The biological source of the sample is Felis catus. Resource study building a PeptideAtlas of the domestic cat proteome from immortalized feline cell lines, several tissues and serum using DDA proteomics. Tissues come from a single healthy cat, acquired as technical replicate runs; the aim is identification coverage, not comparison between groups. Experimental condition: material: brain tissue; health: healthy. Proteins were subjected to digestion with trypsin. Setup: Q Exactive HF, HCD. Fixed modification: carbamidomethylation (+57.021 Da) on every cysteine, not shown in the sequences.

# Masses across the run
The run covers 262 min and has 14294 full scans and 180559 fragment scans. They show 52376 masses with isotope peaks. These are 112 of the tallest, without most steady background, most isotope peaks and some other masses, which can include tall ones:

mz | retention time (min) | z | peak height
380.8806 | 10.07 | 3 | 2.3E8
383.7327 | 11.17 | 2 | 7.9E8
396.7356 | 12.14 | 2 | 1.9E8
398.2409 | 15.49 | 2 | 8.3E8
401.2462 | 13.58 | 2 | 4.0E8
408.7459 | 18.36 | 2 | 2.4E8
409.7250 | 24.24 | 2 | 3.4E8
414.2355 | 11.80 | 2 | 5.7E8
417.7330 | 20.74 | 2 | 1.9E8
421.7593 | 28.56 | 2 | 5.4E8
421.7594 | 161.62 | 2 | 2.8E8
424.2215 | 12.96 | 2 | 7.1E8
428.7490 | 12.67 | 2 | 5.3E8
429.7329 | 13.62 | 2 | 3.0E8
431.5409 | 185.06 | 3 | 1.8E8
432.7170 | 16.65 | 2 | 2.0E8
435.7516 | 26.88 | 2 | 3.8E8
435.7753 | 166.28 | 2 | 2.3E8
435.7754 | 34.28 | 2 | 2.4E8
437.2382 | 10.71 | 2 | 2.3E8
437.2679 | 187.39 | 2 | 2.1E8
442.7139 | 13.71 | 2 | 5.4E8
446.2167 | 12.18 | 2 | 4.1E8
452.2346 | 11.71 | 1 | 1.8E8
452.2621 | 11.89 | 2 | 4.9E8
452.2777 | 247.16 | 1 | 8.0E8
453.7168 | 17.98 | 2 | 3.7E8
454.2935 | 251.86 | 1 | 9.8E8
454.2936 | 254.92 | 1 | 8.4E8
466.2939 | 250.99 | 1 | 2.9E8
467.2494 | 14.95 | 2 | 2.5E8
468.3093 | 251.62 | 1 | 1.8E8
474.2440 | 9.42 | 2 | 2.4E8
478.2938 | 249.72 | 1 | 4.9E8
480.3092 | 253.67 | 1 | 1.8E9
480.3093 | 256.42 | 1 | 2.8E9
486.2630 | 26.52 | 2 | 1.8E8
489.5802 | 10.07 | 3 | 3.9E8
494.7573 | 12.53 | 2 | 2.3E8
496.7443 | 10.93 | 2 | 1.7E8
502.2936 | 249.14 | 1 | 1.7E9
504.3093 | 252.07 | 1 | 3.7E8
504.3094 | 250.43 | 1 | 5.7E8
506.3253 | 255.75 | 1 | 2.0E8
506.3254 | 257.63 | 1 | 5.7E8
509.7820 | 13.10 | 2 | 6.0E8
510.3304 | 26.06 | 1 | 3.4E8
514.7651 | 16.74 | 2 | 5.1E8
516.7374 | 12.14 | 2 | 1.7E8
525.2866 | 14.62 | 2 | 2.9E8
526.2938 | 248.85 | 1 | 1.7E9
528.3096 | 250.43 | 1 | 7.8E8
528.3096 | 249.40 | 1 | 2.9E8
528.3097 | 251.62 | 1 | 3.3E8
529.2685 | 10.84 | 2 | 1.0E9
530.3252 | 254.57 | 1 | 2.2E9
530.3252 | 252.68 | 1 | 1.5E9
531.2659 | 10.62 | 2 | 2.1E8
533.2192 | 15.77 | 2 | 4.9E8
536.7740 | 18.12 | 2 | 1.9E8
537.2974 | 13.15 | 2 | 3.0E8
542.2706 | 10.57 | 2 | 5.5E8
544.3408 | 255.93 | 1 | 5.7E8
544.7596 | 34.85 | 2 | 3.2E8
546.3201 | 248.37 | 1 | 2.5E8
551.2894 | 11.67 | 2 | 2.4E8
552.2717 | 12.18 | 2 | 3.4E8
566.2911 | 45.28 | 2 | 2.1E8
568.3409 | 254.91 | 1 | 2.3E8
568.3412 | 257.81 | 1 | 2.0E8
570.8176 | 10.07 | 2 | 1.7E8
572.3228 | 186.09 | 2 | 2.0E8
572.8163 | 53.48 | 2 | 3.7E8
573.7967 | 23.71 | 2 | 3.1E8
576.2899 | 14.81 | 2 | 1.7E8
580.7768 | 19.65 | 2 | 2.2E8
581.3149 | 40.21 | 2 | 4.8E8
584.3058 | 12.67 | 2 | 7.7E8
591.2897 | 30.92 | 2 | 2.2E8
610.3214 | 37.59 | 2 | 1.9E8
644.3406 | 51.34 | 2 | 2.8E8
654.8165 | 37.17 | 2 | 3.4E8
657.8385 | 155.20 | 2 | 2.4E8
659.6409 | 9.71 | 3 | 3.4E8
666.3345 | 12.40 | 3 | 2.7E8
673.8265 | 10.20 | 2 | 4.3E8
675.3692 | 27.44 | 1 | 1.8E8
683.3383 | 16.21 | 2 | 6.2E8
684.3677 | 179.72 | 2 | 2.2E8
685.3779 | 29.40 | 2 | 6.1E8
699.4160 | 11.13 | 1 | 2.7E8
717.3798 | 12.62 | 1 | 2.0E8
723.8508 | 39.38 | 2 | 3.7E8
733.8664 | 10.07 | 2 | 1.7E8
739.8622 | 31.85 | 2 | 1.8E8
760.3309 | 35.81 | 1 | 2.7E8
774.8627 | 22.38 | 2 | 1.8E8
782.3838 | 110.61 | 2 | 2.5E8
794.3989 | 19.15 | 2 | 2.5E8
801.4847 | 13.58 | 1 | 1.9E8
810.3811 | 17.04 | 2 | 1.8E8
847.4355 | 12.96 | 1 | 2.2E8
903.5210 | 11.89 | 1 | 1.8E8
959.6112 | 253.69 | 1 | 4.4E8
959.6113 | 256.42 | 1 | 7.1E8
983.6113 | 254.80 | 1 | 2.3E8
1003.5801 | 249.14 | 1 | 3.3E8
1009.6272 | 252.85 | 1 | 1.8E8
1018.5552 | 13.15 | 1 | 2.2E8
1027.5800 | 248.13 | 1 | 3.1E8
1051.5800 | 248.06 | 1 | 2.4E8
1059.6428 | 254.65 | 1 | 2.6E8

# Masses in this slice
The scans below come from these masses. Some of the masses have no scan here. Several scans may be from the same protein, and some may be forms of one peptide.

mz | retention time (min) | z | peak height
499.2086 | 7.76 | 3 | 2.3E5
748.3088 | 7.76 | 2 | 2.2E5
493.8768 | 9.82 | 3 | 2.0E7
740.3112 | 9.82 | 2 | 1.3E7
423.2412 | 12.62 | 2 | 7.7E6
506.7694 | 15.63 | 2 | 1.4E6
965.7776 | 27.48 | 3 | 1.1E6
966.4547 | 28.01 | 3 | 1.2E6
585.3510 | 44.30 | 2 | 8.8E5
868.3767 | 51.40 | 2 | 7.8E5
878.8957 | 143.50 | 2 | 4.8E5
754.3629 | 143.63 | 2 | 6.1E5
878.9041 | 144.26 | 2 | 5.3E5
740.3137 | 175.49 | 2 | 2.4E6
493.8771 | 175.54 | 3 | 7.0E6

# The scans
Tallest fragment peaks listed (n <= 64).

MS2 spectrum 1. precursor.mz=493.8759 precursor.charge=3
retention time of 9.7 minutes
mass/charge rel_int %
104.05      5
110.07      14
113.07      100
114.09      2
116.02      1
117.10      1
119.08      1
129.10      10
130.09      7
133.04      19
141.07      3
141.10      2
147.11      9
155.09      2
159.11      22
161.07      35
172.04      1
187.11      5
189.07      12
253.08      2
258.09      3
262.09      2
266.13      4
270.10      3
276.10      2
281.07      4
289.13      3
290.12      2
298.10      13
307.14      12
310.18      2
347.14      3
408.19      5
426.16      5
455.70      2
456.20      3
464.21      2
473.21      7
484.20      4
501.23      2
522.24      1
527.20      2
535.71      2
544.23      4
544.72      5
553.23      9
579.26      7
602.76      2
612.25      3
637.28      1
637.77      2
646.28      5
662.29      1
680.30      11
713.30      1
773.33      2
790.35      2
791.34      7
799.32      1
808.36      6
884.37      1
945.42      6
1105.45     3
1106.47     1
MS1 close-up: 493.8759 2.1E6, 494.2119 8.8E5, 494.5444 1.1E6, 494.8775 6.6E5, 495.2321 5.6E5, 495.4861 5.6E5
Identified fragments:
* 161.07 = a2+
* 159.11 = int. SV-CO
* 133.04 = imm(C(cam))
* 110.07 = imm(H)
* 298.10 = int. CH
* 189.07 = b2+
* 307.14 = y2+
* 680.30 = y6+
* 129.10 = y1-H2O+
* 147.11 = y1+
* 553.23 = y9++
* 791.34 = y7-NH3+
* 473.21 = y8++
* 579.26 = y5+
* 130.09 = y1-NH3+
* 808.36 = y7+
* 945.42 = y8+
* 646.28 = y11++
* 544.72 = y9-NH3++
* 408.19 = y3+
* 187.11 = int. SV
* 426.16 = int. CHQ
* 104.05 = imm(M)
* 266.13 = int. HQ
* 544.23 = y9-H2O++
* 484.20 = int. SVCH
* 258.09 = b3-H2O+
* 1105.45 = y9+
* 347.14 = int. SVC
* 270.10 = int. CH-CO
* 289.13 = y2-H2O+
* 790.35 = y7-H2O+
* 276.10 = b3+
* 464.21 = y8-H2O++
* 262.09 = int. TC
* 602.76 = y10++
* 527.20 = int. CHQT
* 290.12 = y2-NH3+
* 637.77 = y11-NH3++
* 637.28 = y11-H2O++
* 522.24 = y4+
* 662.29 = y6-H2O+
Candidate: GMSVCHQTGNTCK, near certain
From: Synaptophysin (SYP, A0ABI7W542)

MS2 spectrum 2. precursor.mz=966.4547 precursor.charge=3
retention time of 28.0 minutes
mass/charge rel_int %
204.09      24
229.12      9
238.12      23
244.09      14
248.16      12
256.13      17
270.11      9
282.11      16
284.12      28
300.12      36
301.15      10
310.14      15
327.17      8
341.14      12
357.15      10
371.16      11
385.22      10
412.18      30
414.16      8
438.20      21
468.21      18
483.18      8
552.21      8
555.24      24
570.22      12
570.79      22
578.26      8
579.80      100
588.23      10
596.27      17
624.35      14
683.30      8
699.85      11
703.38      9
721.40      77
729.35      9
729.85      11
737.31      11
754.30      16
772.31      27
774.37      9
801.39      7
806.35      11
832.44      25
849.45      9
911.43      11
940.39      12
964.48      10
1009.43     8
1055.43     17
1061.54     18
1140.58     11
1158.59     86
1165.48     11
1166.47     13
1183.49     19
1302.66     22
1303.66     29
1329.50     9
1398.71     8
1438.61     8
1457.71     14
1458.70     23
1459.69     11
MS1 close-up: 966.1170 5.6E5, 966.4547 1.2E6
Identified fragments:
* 579.80 = y11++
* 1158.59 = y11+
* 721.40 = y7+
* 300.12 = int. PSD
* 412.18 = int. PADQ
* 284.12 = int. PAD
* 772.31 = b9+
* 832.44 = y8-NH3+
* 555.24 = int. PSAPSD
* 238.12 = int. SPA-H2O
* 1458.70 = y14+ 13C
* 570.79 = y11-H2O++
* 438.20 = int. PPDQ
* 1183.49 = b13+
* 1061.54 = y10+
* 468.21 = int. PSPAD
* 1055.43 = b12+
* 596.27 = int. PSPADQ
* 256.13 = int. SPA
* 754.30 = b9-H2O+
* 282.11 = int. PSD-H2O
* 310.14 = int. DPP
* 244.09 = int. DQ
* 624.35 = y6+
* 1457.71 = y14+
* 1166.47 = b13-NH3+
* 341.14 = int. DQP
* 570.22 = b7-H2O+
* 248.16 = y2+
* 940.39 = b11+
* 729.85 = y14++ 13C
* 1165.48 = b13-H2O+
* 371.16 = int. SPAD
* 1140.58 = y11-H2O+
* 385.22 = y3+
* 357.15 = b4+
* 964.48 = y9+
* 588.23 = b7+
* 729.35 = y14++
* 270.11 = int. PGD
* 849.45 = y8+
* 1438.61 = b16+
* 483.18 = b6-H2O+
* 414.16 = b5+
Candidate: SPGDGSSPSPADQPSAPSDPPDQPPAAHTK with an M+2 precursor, very likely
From: Extended synaptotagmin 1 (ESYT1, A0ABI7ZPZ3)

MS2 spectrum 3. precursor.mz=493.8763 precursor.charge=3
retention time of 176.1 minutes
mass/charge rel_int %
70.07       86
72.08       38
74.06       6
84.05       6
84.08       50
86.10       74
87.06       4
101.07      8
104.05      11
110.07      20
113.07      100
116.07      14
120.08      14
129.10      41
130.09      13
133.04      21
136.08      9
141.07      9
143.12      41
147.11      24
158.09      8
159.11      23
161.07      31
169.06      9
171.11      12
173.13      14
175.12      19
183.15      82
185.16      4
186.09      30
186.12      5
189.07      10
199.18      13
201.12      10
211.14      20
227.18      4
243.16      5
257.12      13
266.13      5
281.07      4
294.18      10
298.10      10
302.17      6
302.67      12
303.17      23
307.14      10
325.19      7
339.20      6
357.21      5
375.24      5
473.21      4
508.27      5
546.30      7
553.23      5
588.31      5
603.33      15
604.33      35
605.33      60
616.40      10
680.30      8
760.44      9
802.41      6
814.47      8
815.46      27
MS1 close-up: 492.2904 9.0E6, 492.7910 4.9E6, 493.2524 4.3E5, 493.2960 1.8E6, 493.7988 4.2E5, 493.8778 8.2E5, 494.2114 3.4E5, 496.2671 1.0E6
The same precursor as scan 1, but 166 min later. The peaks in common include scan 1's b2+, y1+, y2+, y6+, y8++ and y9++.
Identified fragments:
* 84.08 = imm(K-NH3)
* 129.10 = y1-H2O+
* 72.08 = imm(V)
* 161.07 = a2+
* 147.11 = y1+
* 133.04 = imm(C(cam))
* 110.07 = imm(H)
* 130.09 = y1-NH3+
* 104.05 = imm(M)
* 189.07 = b2+
* 307.14 = y2+
* 680.30 = y6+
* 101.07 = imm(Q)
* 74.06 = y1++
* 84.05 = imm(Q-NH3)
* 553.23 = y9++
* 87.06 = imm(N)
* 473.21 = y8++
Candidate: GMSVCHQTGNTCK, very likely
From: Synaptophysin (SYP, A0ABI7W542)

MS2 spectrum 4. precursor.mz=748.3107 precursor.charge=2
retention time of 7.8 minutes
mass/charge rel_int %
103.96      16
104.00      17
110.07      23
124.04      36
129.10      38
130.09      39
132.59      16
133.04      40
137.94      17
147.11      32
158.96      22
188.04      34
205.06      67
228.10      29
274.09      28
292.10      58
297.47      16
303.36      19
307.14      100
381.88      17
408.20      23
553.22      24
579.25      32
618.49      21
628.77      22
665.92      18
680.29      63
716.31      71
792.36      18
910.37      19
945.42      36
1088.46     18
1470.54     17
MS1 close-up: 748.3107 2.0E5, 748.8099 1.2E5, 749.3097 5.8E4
Compared with scan 3, this peptide measures about 16.00 Da heavier. Shared peaks include scan 3's y1+, y2+, y6+ and y9++. Moved by the same mass: that scan's b2+ to 205.06.
Identified fragments:
* 307.14 = y2+
* 716.31 = precursor-CH4SO++
* 205.06 = b2+
* 680.29 = y6+
* 292.10 = b3+
* 133.04 = imm(C(cam))
* 130.09 = y1-NH3+
* 129.10 = y1-H2O+
* 945.42 = y8+
* 579.25 = y5+
* 147.11 = y1+
* 228.10 = b3-CH4SO+
* 274.09 = b3-H2O+
* 553.22 = y9++
* 408.20 = y3+
* 110.07 = imm(H)
Candidate: GM[Oxidation]SVCHQTGNTCK, near certain
From: Synaptophysin (SYP, A0ABI7W542)

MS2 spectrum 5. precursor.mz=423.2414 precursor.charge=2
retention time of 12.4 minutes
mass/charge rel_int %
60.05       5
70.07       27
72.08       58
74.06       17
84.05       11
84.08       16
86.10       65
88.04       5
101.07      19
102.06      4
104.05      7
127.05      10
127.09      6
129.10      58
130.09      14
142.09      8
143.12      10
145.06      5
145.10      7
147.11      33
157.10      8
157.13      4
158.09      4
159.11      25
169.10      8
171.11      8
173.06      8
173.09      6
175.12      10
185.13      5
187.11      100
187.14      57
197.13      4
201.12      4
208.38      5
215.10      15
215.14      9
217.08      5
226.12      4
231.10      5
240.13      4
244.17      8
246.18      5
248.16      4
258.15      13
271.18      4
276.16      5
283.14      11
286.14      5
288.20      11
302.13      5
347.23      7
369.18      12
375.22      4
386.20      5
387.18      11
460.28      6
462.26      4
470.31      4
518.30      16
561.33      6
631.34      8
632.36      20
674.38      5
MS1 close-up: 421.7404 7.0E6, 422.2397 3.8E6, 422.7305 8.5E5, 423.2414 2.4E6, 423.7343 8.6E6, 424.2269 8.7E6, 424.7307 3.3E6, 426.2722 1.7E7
Identified fragments:
* 187.11 = b2+
* 86.10 = imm(L/I)
* 129.10 = y1-H2O+
* 72.08 = imm(V)
* 147.11 = y1+
* 159.11 = a2+
* 101.07 = imm(Q)
* 84.08 = imm(K-NH3)
* 130.09 = y1-NH3+
* 258.15 = y2-H2O+
* 369.18 = b4-NH3+
* 84.05 = imm(E-H2O)
* 169.10 = b2-H2O+
* 460.28 = y4+
* 386.20 = b4+
* 276.16 = y2+
* 60.05 = a1+
* 185.13 = int. AL
* 102.06 = imm(E)
* 157.13 = int. AL-CO
Candidate: SVQAALEK, very likely
From: Enoyl-CoA hydratase 1 (ECH1, A0ABI8AAK7)

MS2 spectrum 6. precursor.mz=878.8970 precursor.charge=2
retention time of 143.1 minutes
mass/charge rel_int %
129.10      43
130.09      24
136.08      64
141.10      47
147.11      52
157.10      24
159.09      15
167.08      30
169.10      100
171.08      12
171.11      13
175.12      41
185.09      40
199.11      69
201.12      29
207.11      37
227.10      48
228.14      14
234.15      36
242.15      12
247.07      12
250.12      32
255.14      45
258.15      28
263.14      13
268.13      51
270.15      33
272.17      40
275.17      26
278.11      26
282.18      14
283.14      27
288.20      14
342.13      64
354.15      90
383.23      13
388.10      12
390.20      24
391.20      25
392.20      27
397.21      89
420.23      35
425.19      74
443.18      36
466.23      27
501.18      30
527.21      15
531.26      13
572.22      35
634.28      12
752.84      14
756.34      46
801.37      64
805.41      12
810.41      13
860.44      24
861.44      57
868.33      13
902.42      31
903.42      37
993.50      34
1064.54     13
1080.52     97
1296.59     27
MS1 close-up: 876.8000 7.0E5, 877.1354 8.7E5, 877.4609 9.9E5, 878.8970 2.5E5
Identified fragments:
* 1080.52 = y9+
* 136.08 = imm(Y)
* 147.11 = y1+
* 756.34 = y6+
* 129.10 = y1-H2O+
* 207.11 = a2+
* 1296.59 = y11+
* 130.09 = y1-NH3+
* 752.84 = y13-H2O++
Candidate: YAPEDTPNINSTCFK, very likely; alternatively MDPSTCASTGSLQWSK with an M+1 precursor, long shot
More than one sequence is compatible with the scan.
From: Afadin, adherens junction formation factor (AFDN, A0ABI7ZT48)

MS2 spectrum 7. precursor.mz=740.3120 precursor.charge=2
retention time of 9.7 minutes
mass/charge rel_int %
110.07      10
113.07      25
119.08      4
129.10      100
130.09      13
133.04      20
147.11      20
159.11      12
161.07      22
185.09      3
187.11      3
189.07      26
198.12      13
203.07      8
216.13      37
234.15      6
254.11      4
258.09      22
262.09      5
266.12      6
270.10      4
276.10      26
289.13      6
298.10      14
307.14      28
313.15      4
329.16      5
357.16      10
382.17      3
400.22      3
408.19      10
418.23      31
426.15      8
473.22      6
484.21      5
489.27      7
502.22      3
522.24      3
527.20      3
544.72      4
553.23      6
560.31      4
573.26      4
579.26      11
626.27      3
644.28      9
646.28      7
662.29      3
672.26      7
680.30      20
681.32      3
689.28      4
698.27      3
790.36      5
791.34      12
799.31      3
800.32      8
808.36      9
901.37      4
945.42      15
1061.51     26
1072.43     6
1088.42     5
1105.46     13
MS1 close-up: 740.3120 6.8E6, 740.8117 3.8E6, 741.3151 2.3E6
The same neutral mass as scan 3, in a different charge state, but 166 min earlier. The peaks in common include scan 3's b2+, y1+, y2+, y6+, y8++ and y9++.
Identified fragments:
* 129.10 = y1-H2O+
* 307.14 = y2+
* 189.07 = b2+
* 276.10 = b3+
* 161.07 = a2+
* 258.09 = b3-H2O+
* 133.04 = imm(C(cam))
* 147.11 = y1+
* 680.30 = y6+
* 945.42 = y8+
* 298.10 = int. CH
* 130.09 = y1-NH3+
* 1105.46 = y9+
* 791.34 = y7-NH3+
* 159.11 = int. SV-CO
* 579.26 = y5+
* 110.07 = imm(H)
* 408.19 = y3+
* 357.16 = b4-H2O+
* 808.36 = y7+
* 426.15 = int. CHQ
* 800.32 = b7+
* 672.26 = b6+
* 646.28 = y11++
* 473.22 = y8++
* 266.12 = int. HQ
* 553.23 = y9++
* 1072.43 = b10+
* 289.13 = y2-H2O+
* 262.09 = int. TC
* 790.36 = y7-H2O+
* 1088.42 = y9-NH3+
* 901.37 = b8+
* 544.72 = y9-NH3++
* 270.10 = int. CH-CO
* 662.29 = y6-H2O+
* 522.24 = y4+
* 187.11 = int. SV
* 527.20 = int. CHQT
Candidate: GMSVCHQTGNTCK, near certain
From: Synaptophysin (SYP, A0ABI7W542)

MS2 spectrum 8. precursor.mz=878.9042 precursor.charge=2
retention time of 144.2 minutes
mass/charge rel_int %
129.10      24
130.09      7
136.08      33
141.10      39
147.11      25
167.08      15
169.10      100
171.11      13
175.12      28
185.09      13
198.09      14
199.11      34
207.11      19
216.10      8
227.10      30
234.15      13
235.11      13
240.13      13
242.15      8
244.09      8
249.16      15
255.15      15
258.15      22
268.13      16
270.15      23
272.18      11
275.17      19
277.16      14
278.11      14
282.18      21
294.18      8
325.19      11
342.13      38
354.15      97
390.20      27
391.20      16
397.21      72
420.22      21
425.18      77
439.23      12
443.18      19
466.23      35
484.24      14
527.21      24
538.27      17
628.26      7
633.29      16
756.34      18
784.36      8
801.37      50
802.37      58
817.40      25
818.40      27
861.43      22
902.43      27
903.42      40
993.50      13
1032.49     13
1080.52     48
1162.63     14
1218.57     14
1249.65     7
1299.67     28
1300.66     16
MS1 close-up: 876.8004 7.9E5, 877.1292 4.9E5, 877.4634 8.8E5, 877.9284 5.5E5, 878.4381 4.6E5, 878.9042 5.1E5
Same precursor as scan 6. Recurring here: scan 6's y1+, y6+ and y9+.
Identified fragments:
* 1080.52 = y9+
* 136.08 = imm(Y)
* 147.11 = y1+
* 129.10 = y1-H2O+
* 207.11 = a2+
* 756.34 = y6+
* 277.16 = y2-NH3+
* 235.11 = b2+
* 294.18 = y2+
* 130.09 = y1-NH3+
Candidate: YAPEDTPNINSTCFK, very likely
From: Afadin, adherens junction formation factor (AFDN, A0ABI7ZT48)

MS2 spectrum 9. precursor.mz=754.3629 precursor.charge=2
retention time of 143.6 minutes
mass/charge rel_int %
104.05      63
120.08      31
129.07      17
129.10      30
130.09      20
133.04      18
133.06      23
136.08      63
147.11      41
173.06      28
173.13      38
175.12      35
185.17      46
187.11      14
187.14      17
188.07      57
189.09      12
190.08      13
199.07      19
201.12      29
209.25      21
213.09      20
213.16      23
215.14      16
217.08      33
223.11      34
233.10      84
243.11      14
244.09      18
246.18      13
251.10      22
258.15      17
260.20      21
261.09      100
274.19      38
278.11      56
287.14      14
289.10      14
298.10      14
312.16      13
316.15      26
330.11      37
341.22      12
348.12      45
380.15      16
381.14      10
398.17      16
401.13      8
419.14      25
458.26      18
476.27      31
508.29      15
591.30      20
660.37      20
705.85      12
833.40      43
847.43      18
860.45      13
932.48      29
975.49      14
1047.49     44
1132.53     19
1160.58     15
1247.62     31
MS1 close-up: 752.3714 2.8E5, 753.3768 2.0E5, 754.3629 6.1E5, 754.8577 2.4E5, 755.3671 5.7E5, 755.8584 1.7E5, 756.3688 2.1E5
Identified fragments:
* 261.09 = b2+
* 233.10 = a2+
* 104.05 = imm(M)
* 348.12 = b3+
* 1047.49 = y9+
* 833.40 = y7+
* 147.11 = y1+
* 330.11 = b3-H2O+
* 1247.62 = y11+
* 476.27 = y4+
* 129.10 = y1-H2O+
* 932.48 = y8+
* 316.15 = int. SLD
* 260.20 = y2+
* 591.30 = y5+
* 130.09 = y1-NH3+
* 458.26 = y4-H2O+
* 1160.58 = y10+
Candidate: MESLDVNQDSELK, very likely
From: S100/CaBP-9k-type calcium binding subdomain domain-containing protein (FKBP1B, A0ABI7WVN8)

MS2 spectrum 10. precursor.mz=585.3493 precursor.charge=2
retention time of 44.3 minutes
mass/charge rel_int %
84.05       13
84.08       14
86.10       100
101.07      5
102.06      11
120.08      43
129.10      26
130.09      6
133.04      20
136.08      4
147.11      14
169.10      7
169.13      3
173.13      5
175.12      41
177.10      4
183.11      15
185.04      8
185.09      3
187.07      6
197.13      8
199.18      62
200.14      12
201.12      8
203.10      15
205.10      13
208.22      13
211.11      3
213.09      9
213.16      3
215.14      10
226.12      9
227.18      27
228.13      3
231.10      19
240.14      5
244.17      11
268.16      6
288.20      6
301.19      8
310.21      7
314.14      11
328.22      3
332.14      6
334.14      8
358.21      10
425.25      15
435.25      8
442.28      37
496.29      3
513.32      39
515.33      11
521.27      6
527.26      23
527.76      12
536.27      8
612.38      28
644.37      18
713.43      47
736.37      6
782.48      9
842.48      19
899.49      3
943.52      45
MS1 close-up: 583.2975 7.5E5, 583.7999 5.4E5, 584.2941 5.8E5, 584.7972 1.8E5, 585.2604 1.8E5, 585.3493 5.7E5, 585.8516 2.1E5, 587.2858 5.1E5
Identified fragments:
* 86.10 = imm(L/I)
* 199.18 = a2+
* 713.43 = y7+
* 943.52 = y9+
* 175.12 = y1+
* 513.32 = y5+
* 442.28 = y4+
* 612.38 = y6+
* 227.18 = b2+
* 842.48 = y8+
* 231.10 = int. TE
* 203.10 = int. TE-CO
* 425.25 = y4-NH3+
* 183.11 = int. TV-H2O
* 84.05 = imm(E-H2O)
* 314.14 = int. TET-H2O
* 102.06 = imm(E)
* 215.14 = int. LT
* 213.09 = int. TE-H2O
* 201.12 = int. TV
* 197.13 = int. LT-H2O
* 169.10 = int. AP
* 310.21 = b3-H2O+
* 268.16 = int. VAP
* 332.14 = int. TET
* 173.13 = int. TV-CO
* 240.14 = int. APA
* 328.22 = b3+
* 496.29 = y5-NH3+
Candidate: LLTETVAPAVR, near certain
From: Extended synaptotagmin 1 (ESYT1, A0ABI7ZPZ3)

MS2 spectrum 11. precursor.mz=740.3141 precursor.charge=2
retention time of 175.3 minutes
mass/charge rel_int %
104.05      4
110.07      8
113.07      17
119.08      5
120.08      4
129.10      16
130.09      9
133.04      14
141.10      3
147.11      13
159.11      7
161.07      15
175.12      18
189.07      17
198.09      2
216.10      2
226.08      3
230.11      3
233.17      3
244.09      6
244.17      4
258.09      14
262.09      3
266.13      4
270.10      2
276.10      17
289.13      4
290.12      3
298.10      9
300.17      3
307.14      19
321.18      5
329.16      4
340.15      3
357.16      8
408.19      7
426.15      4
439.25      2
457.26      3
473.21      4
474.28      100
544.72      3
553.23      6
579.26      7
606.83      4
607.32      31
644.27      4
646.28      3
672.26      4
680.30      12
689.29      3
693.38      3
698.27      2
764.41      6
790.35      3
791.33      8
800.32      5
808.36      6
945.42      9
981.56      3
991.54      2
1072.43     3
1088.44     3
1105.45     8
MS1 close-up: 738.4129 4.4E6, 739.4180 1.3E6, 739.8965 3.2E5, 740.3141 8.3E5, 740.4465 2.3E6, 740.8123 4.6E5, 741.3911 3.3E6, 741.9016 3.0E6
The same precursor as scan 7, but 166 min later. Shared peaks include that scan's y5+, y6+, y7+, y8+, y8++, y9+, y9++ and y11++.
Identified fragments:
* 307.14 = y2+
* 276.10 = b3+
* 189.07 = b2+
* 129.10 = y1-H2O+
* 161.07 = a2+
* 133.04 = imm(C(cam))
* 258.09 = b3-H2O+
* 147.11 = y1+
* 680.30 = y6+
* 130.09 = y1-NH3+
* 298.10 = int. CH
* 945.42 = y8+
* 1105.45 = y9+
* 357.16 = b4-H2O+
* 791.33 = y7-NH3+
* 110.07 = imm(H)
* 579.26 = y5+
* 408.19 = y3+
* 808.36 = y7+
* 553.23 = y9++
* 800.32 = b7+
* 672.26 = b6+
* 266.13 = int. HQ
* 473.21 = y8++
* 644.27 = a6+
* 289.13 = y2-H2O+
* 104.05 = imm(M)
* 230.11 = int. QT
* 646.28 = y11++
* 290.12 = y2-NH3+
* 790.35 = y7-H2O+
* 1072.43 = b10+
* 262.09 = int. TC
* 544.72 = y9-NH3++
* 198.09 = int. NT-H2O
* 270.10 = int. CH-CO
* 216.10 = int. NT
Candidate: GMSVCHQTGNTCK, near certain
From: Synaptophysin (SYP, A0ABI7W542)
Looks chimeric with: QDLMNIAGTTLSSK (2+), giving b2+ 244.09, y3+ 321.18, y7+ 693.38, y8+ 764.41, y10+ 991.54

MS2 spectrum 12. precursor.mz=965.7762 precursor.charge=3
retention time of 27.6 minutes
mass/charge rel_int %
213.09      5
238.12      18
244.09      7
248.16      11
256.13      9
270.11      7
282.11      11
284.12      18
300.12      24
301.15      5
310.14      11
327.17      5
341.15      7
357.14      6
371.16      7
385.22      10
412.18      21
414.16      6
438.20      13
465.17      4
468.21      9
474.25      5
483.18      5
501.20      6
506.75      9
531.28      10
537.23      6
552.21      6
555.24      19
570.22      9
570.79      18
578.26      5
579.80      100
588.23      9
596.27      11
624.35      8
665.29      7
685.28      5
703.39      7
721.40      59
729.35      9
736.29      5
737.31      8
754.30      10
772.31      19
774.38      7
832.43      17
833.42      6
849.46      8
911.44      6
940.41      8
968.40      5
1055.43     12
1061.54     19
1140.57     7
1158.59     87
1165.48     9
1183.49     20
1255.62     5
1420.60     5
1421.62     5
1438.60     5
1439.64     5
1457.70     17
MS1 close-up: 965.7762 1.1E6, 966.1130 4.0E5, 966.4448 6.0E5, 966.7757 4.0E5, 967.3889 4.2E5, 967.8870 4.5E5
Identified fragments:
* 579.80 = y11++
* 1158.59 = y11+
* 721.40 = y7+
* 300.12 = int. PSD
* 412.18 = int. PADQ
* 1183.49 = b13+
* 1061.54 = y10+
* 555.24 = int. PSAPSD
* 772.31 = b9+
* 284.12 = int. PAD
* 570.79 = y11-H2O++
* 238.12 = int. SPA-H2O
* 832.43 = y8-NH3+
* 1457.70 = y14+
* 438.20 = int. PPDQ
* 1055.43 = b12+
* 248.16 = y2+
* 282.11 = int. PSD-H2O
* 596.27 = int. PSPADQ
* 310.14 = int. DPP
* 754.30 = b9-H2O+
* 385.22 = y3+
* 531.28 = y10++
* 468.21 = int. PSPAD
* 1165.48 = b13-H2O+
* 729.35 = y14++
* 570.22 = b7-H2O+
* 256.13 = int. SPA
* 588.23 = b7+
* 624.35 = y6+
* 849.46 = y8+
* 940.41 = b11+
* 341.15 = int. DQP
* 703.39 = y7-H2O+
* 270.11 = int. PGD
* 371.16 = int. SPAD
* 1140.57 = y11-H2O+
* 244.09 = int. DQ
* 501.20 = b6+
* 414.16 = b5+
* 357.14 = b4+
* 1255.62 = y12-H2O+
* 1438.60 = b16+
* 213.09 = int. DP
* 1420.60 = b16-H2O+
* 483.18 = b6-H2O+
* 474.25 = int. PPAAH
* 685.28 = b8+
Candidate: SPGDGSSPSPADQPSAPSDPPDQPPAAHTK, very likely
From: Extended synaptotagmin 1 (ESYT1, A0ABI7ZPZ3)

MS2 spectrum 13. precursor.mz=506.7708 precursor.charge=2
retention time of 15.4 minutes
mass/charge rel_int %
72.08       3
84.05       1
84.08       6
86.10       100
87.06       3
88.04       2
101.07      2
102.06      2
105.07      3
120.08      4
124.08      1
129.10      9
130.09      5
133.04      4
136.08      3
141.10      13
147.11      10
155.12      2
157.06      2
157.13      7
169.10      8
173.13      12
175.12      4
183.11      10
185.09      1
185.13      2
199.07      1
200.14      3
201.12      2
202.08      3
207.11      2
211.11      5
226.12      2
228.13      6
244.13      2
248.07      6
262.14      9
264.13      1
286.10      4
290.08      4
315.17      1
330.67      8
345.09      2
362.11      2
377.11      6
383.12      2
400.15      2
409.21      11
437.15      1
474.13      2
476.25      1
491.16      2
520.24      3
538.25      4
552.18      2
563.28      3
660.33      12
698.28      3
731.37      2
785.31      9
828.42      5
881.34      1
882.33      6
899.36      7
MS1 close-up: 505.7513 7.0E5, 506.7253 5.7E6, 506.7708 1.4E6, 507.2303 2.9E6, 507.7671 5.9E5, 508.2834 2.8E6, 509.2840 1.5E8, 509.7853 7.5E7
Identified fragments:
* 86.10 = imm(L/I)
* 660.33 = y6+
* 330.67 = y6++
* 157.13 = a2+
* 828.42 = y8+
* 175.12 = y1+
* 563.28 = y5+
* 102.06 = imm(E)
* 731.37 = y7+
* 185.13 = b2+
* 476.25 = y4+
* 84.05 = imm(E-H2O)
Candidate: ALPAPSTAER, near certain
From: Afadin, adherens junction formation factor (AFDN, A0ABI7ZT48)
Looks chimeric with: INSCEFDK (2+), giving y1+ 147.11, b2+ 228.13, y2+ 262.14, b3+ 315.17, y3+ 409.21, y4+ 538.25, y5+ 698.28, y6+ 785.31, y7+ 899.36

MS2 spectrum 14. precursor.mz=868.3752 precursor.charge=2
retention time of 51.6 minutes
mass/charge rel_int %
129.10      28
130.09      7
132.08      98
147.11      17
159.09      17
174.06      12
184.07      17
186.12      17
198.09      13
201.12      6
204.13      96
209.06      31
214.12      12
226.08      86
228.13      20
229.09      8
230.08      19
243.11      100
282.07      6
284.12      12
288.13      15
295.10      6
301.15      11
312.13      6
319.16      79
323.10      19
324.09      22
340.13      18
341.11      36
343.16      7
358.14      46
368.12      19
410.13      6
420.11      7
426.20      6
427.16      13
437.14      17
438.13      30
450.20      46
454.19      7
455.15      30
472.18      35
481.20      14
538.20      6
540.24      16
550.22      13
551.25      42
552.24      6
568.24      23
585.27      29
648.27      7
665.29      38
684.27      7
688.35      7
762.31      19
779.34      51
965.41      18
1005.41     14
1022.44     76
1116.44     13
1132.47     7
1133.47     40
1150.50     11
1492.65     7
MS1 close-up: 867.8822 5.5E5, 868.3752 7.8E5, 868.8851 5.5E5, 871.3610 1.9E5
Identified fragments: -
Candidate: none found
A peptide near this m/z would explain some peaks: NQDNLQGWNNTMDGK (2+), giving y1+ 147.11, y2+ 204.13, b2+ 243.11, y3+ 319.16, b3+ 358.14, y4+ 450.20, b4+ 472.18, y5+ 551.25, b5+ 585.27, y6+ 665.29, y7+ 779.34, y8+ 965.41, y9+ 1022.44, y10+ 1150.50, y13+ 1492.65

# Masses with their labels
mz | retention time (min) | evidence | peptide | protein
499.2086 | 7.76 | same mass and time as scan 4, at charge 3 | GM[Oxidation]SVCHQTGNTCK | SYP
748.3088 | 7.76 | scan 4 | GM[Oxidation]SVCHQTGNTCK | SYP
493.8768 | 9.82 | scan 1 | GMSVCHQTGNTCK | SYP
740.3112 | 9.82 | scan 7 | GMSVCHQTGNTCK | SYP
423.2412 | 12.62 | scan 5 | SVQAALEK | ECH1
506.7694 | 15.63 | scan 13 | ALPAPSTAER | AFDN
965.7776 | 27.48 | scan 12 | SPGDGSSPSPADQPSAPSDPPDQPPAAHTK | ESYT1
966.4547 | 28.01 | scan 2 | SPGDGSSPSPADQPSAPSDPPDQPPAAHTK with an M+2 precursor | ESYT1
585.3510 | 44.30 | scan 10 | LLTETVAPAVR | ESYT1
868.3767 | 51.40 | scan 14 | unlabelled | -
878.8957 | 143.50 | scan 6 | YAPEDTPNINSTCFK | AFDN
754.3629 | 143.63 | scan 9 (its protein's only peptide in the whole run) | MESLDVNQDSELK | FKBP1B (rests on one peptide)
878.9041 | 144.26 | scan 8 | YAPEDTPNINSTCFK | AFDN
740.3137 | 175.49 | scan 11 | GMSVCHQTGNTCK | SYP
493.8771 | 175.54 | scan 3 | GMSVCHQTGNTCK | SYP

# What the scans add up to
- Scans 2, 10 and 12: 2 peptides of Extended synaptotagmin 1 (ESYT1, A0ABI7ZPZ3). These scans cover residues 4-33 and 160-170 of its 1100 residues.
- Scans 6, 8 and 13: 2 peptides of Afadin, adherens junction formation factor (AFDN, A0ABI7ZT48). These scans cover residues 518-527 and 822-836 of its 1816 residues.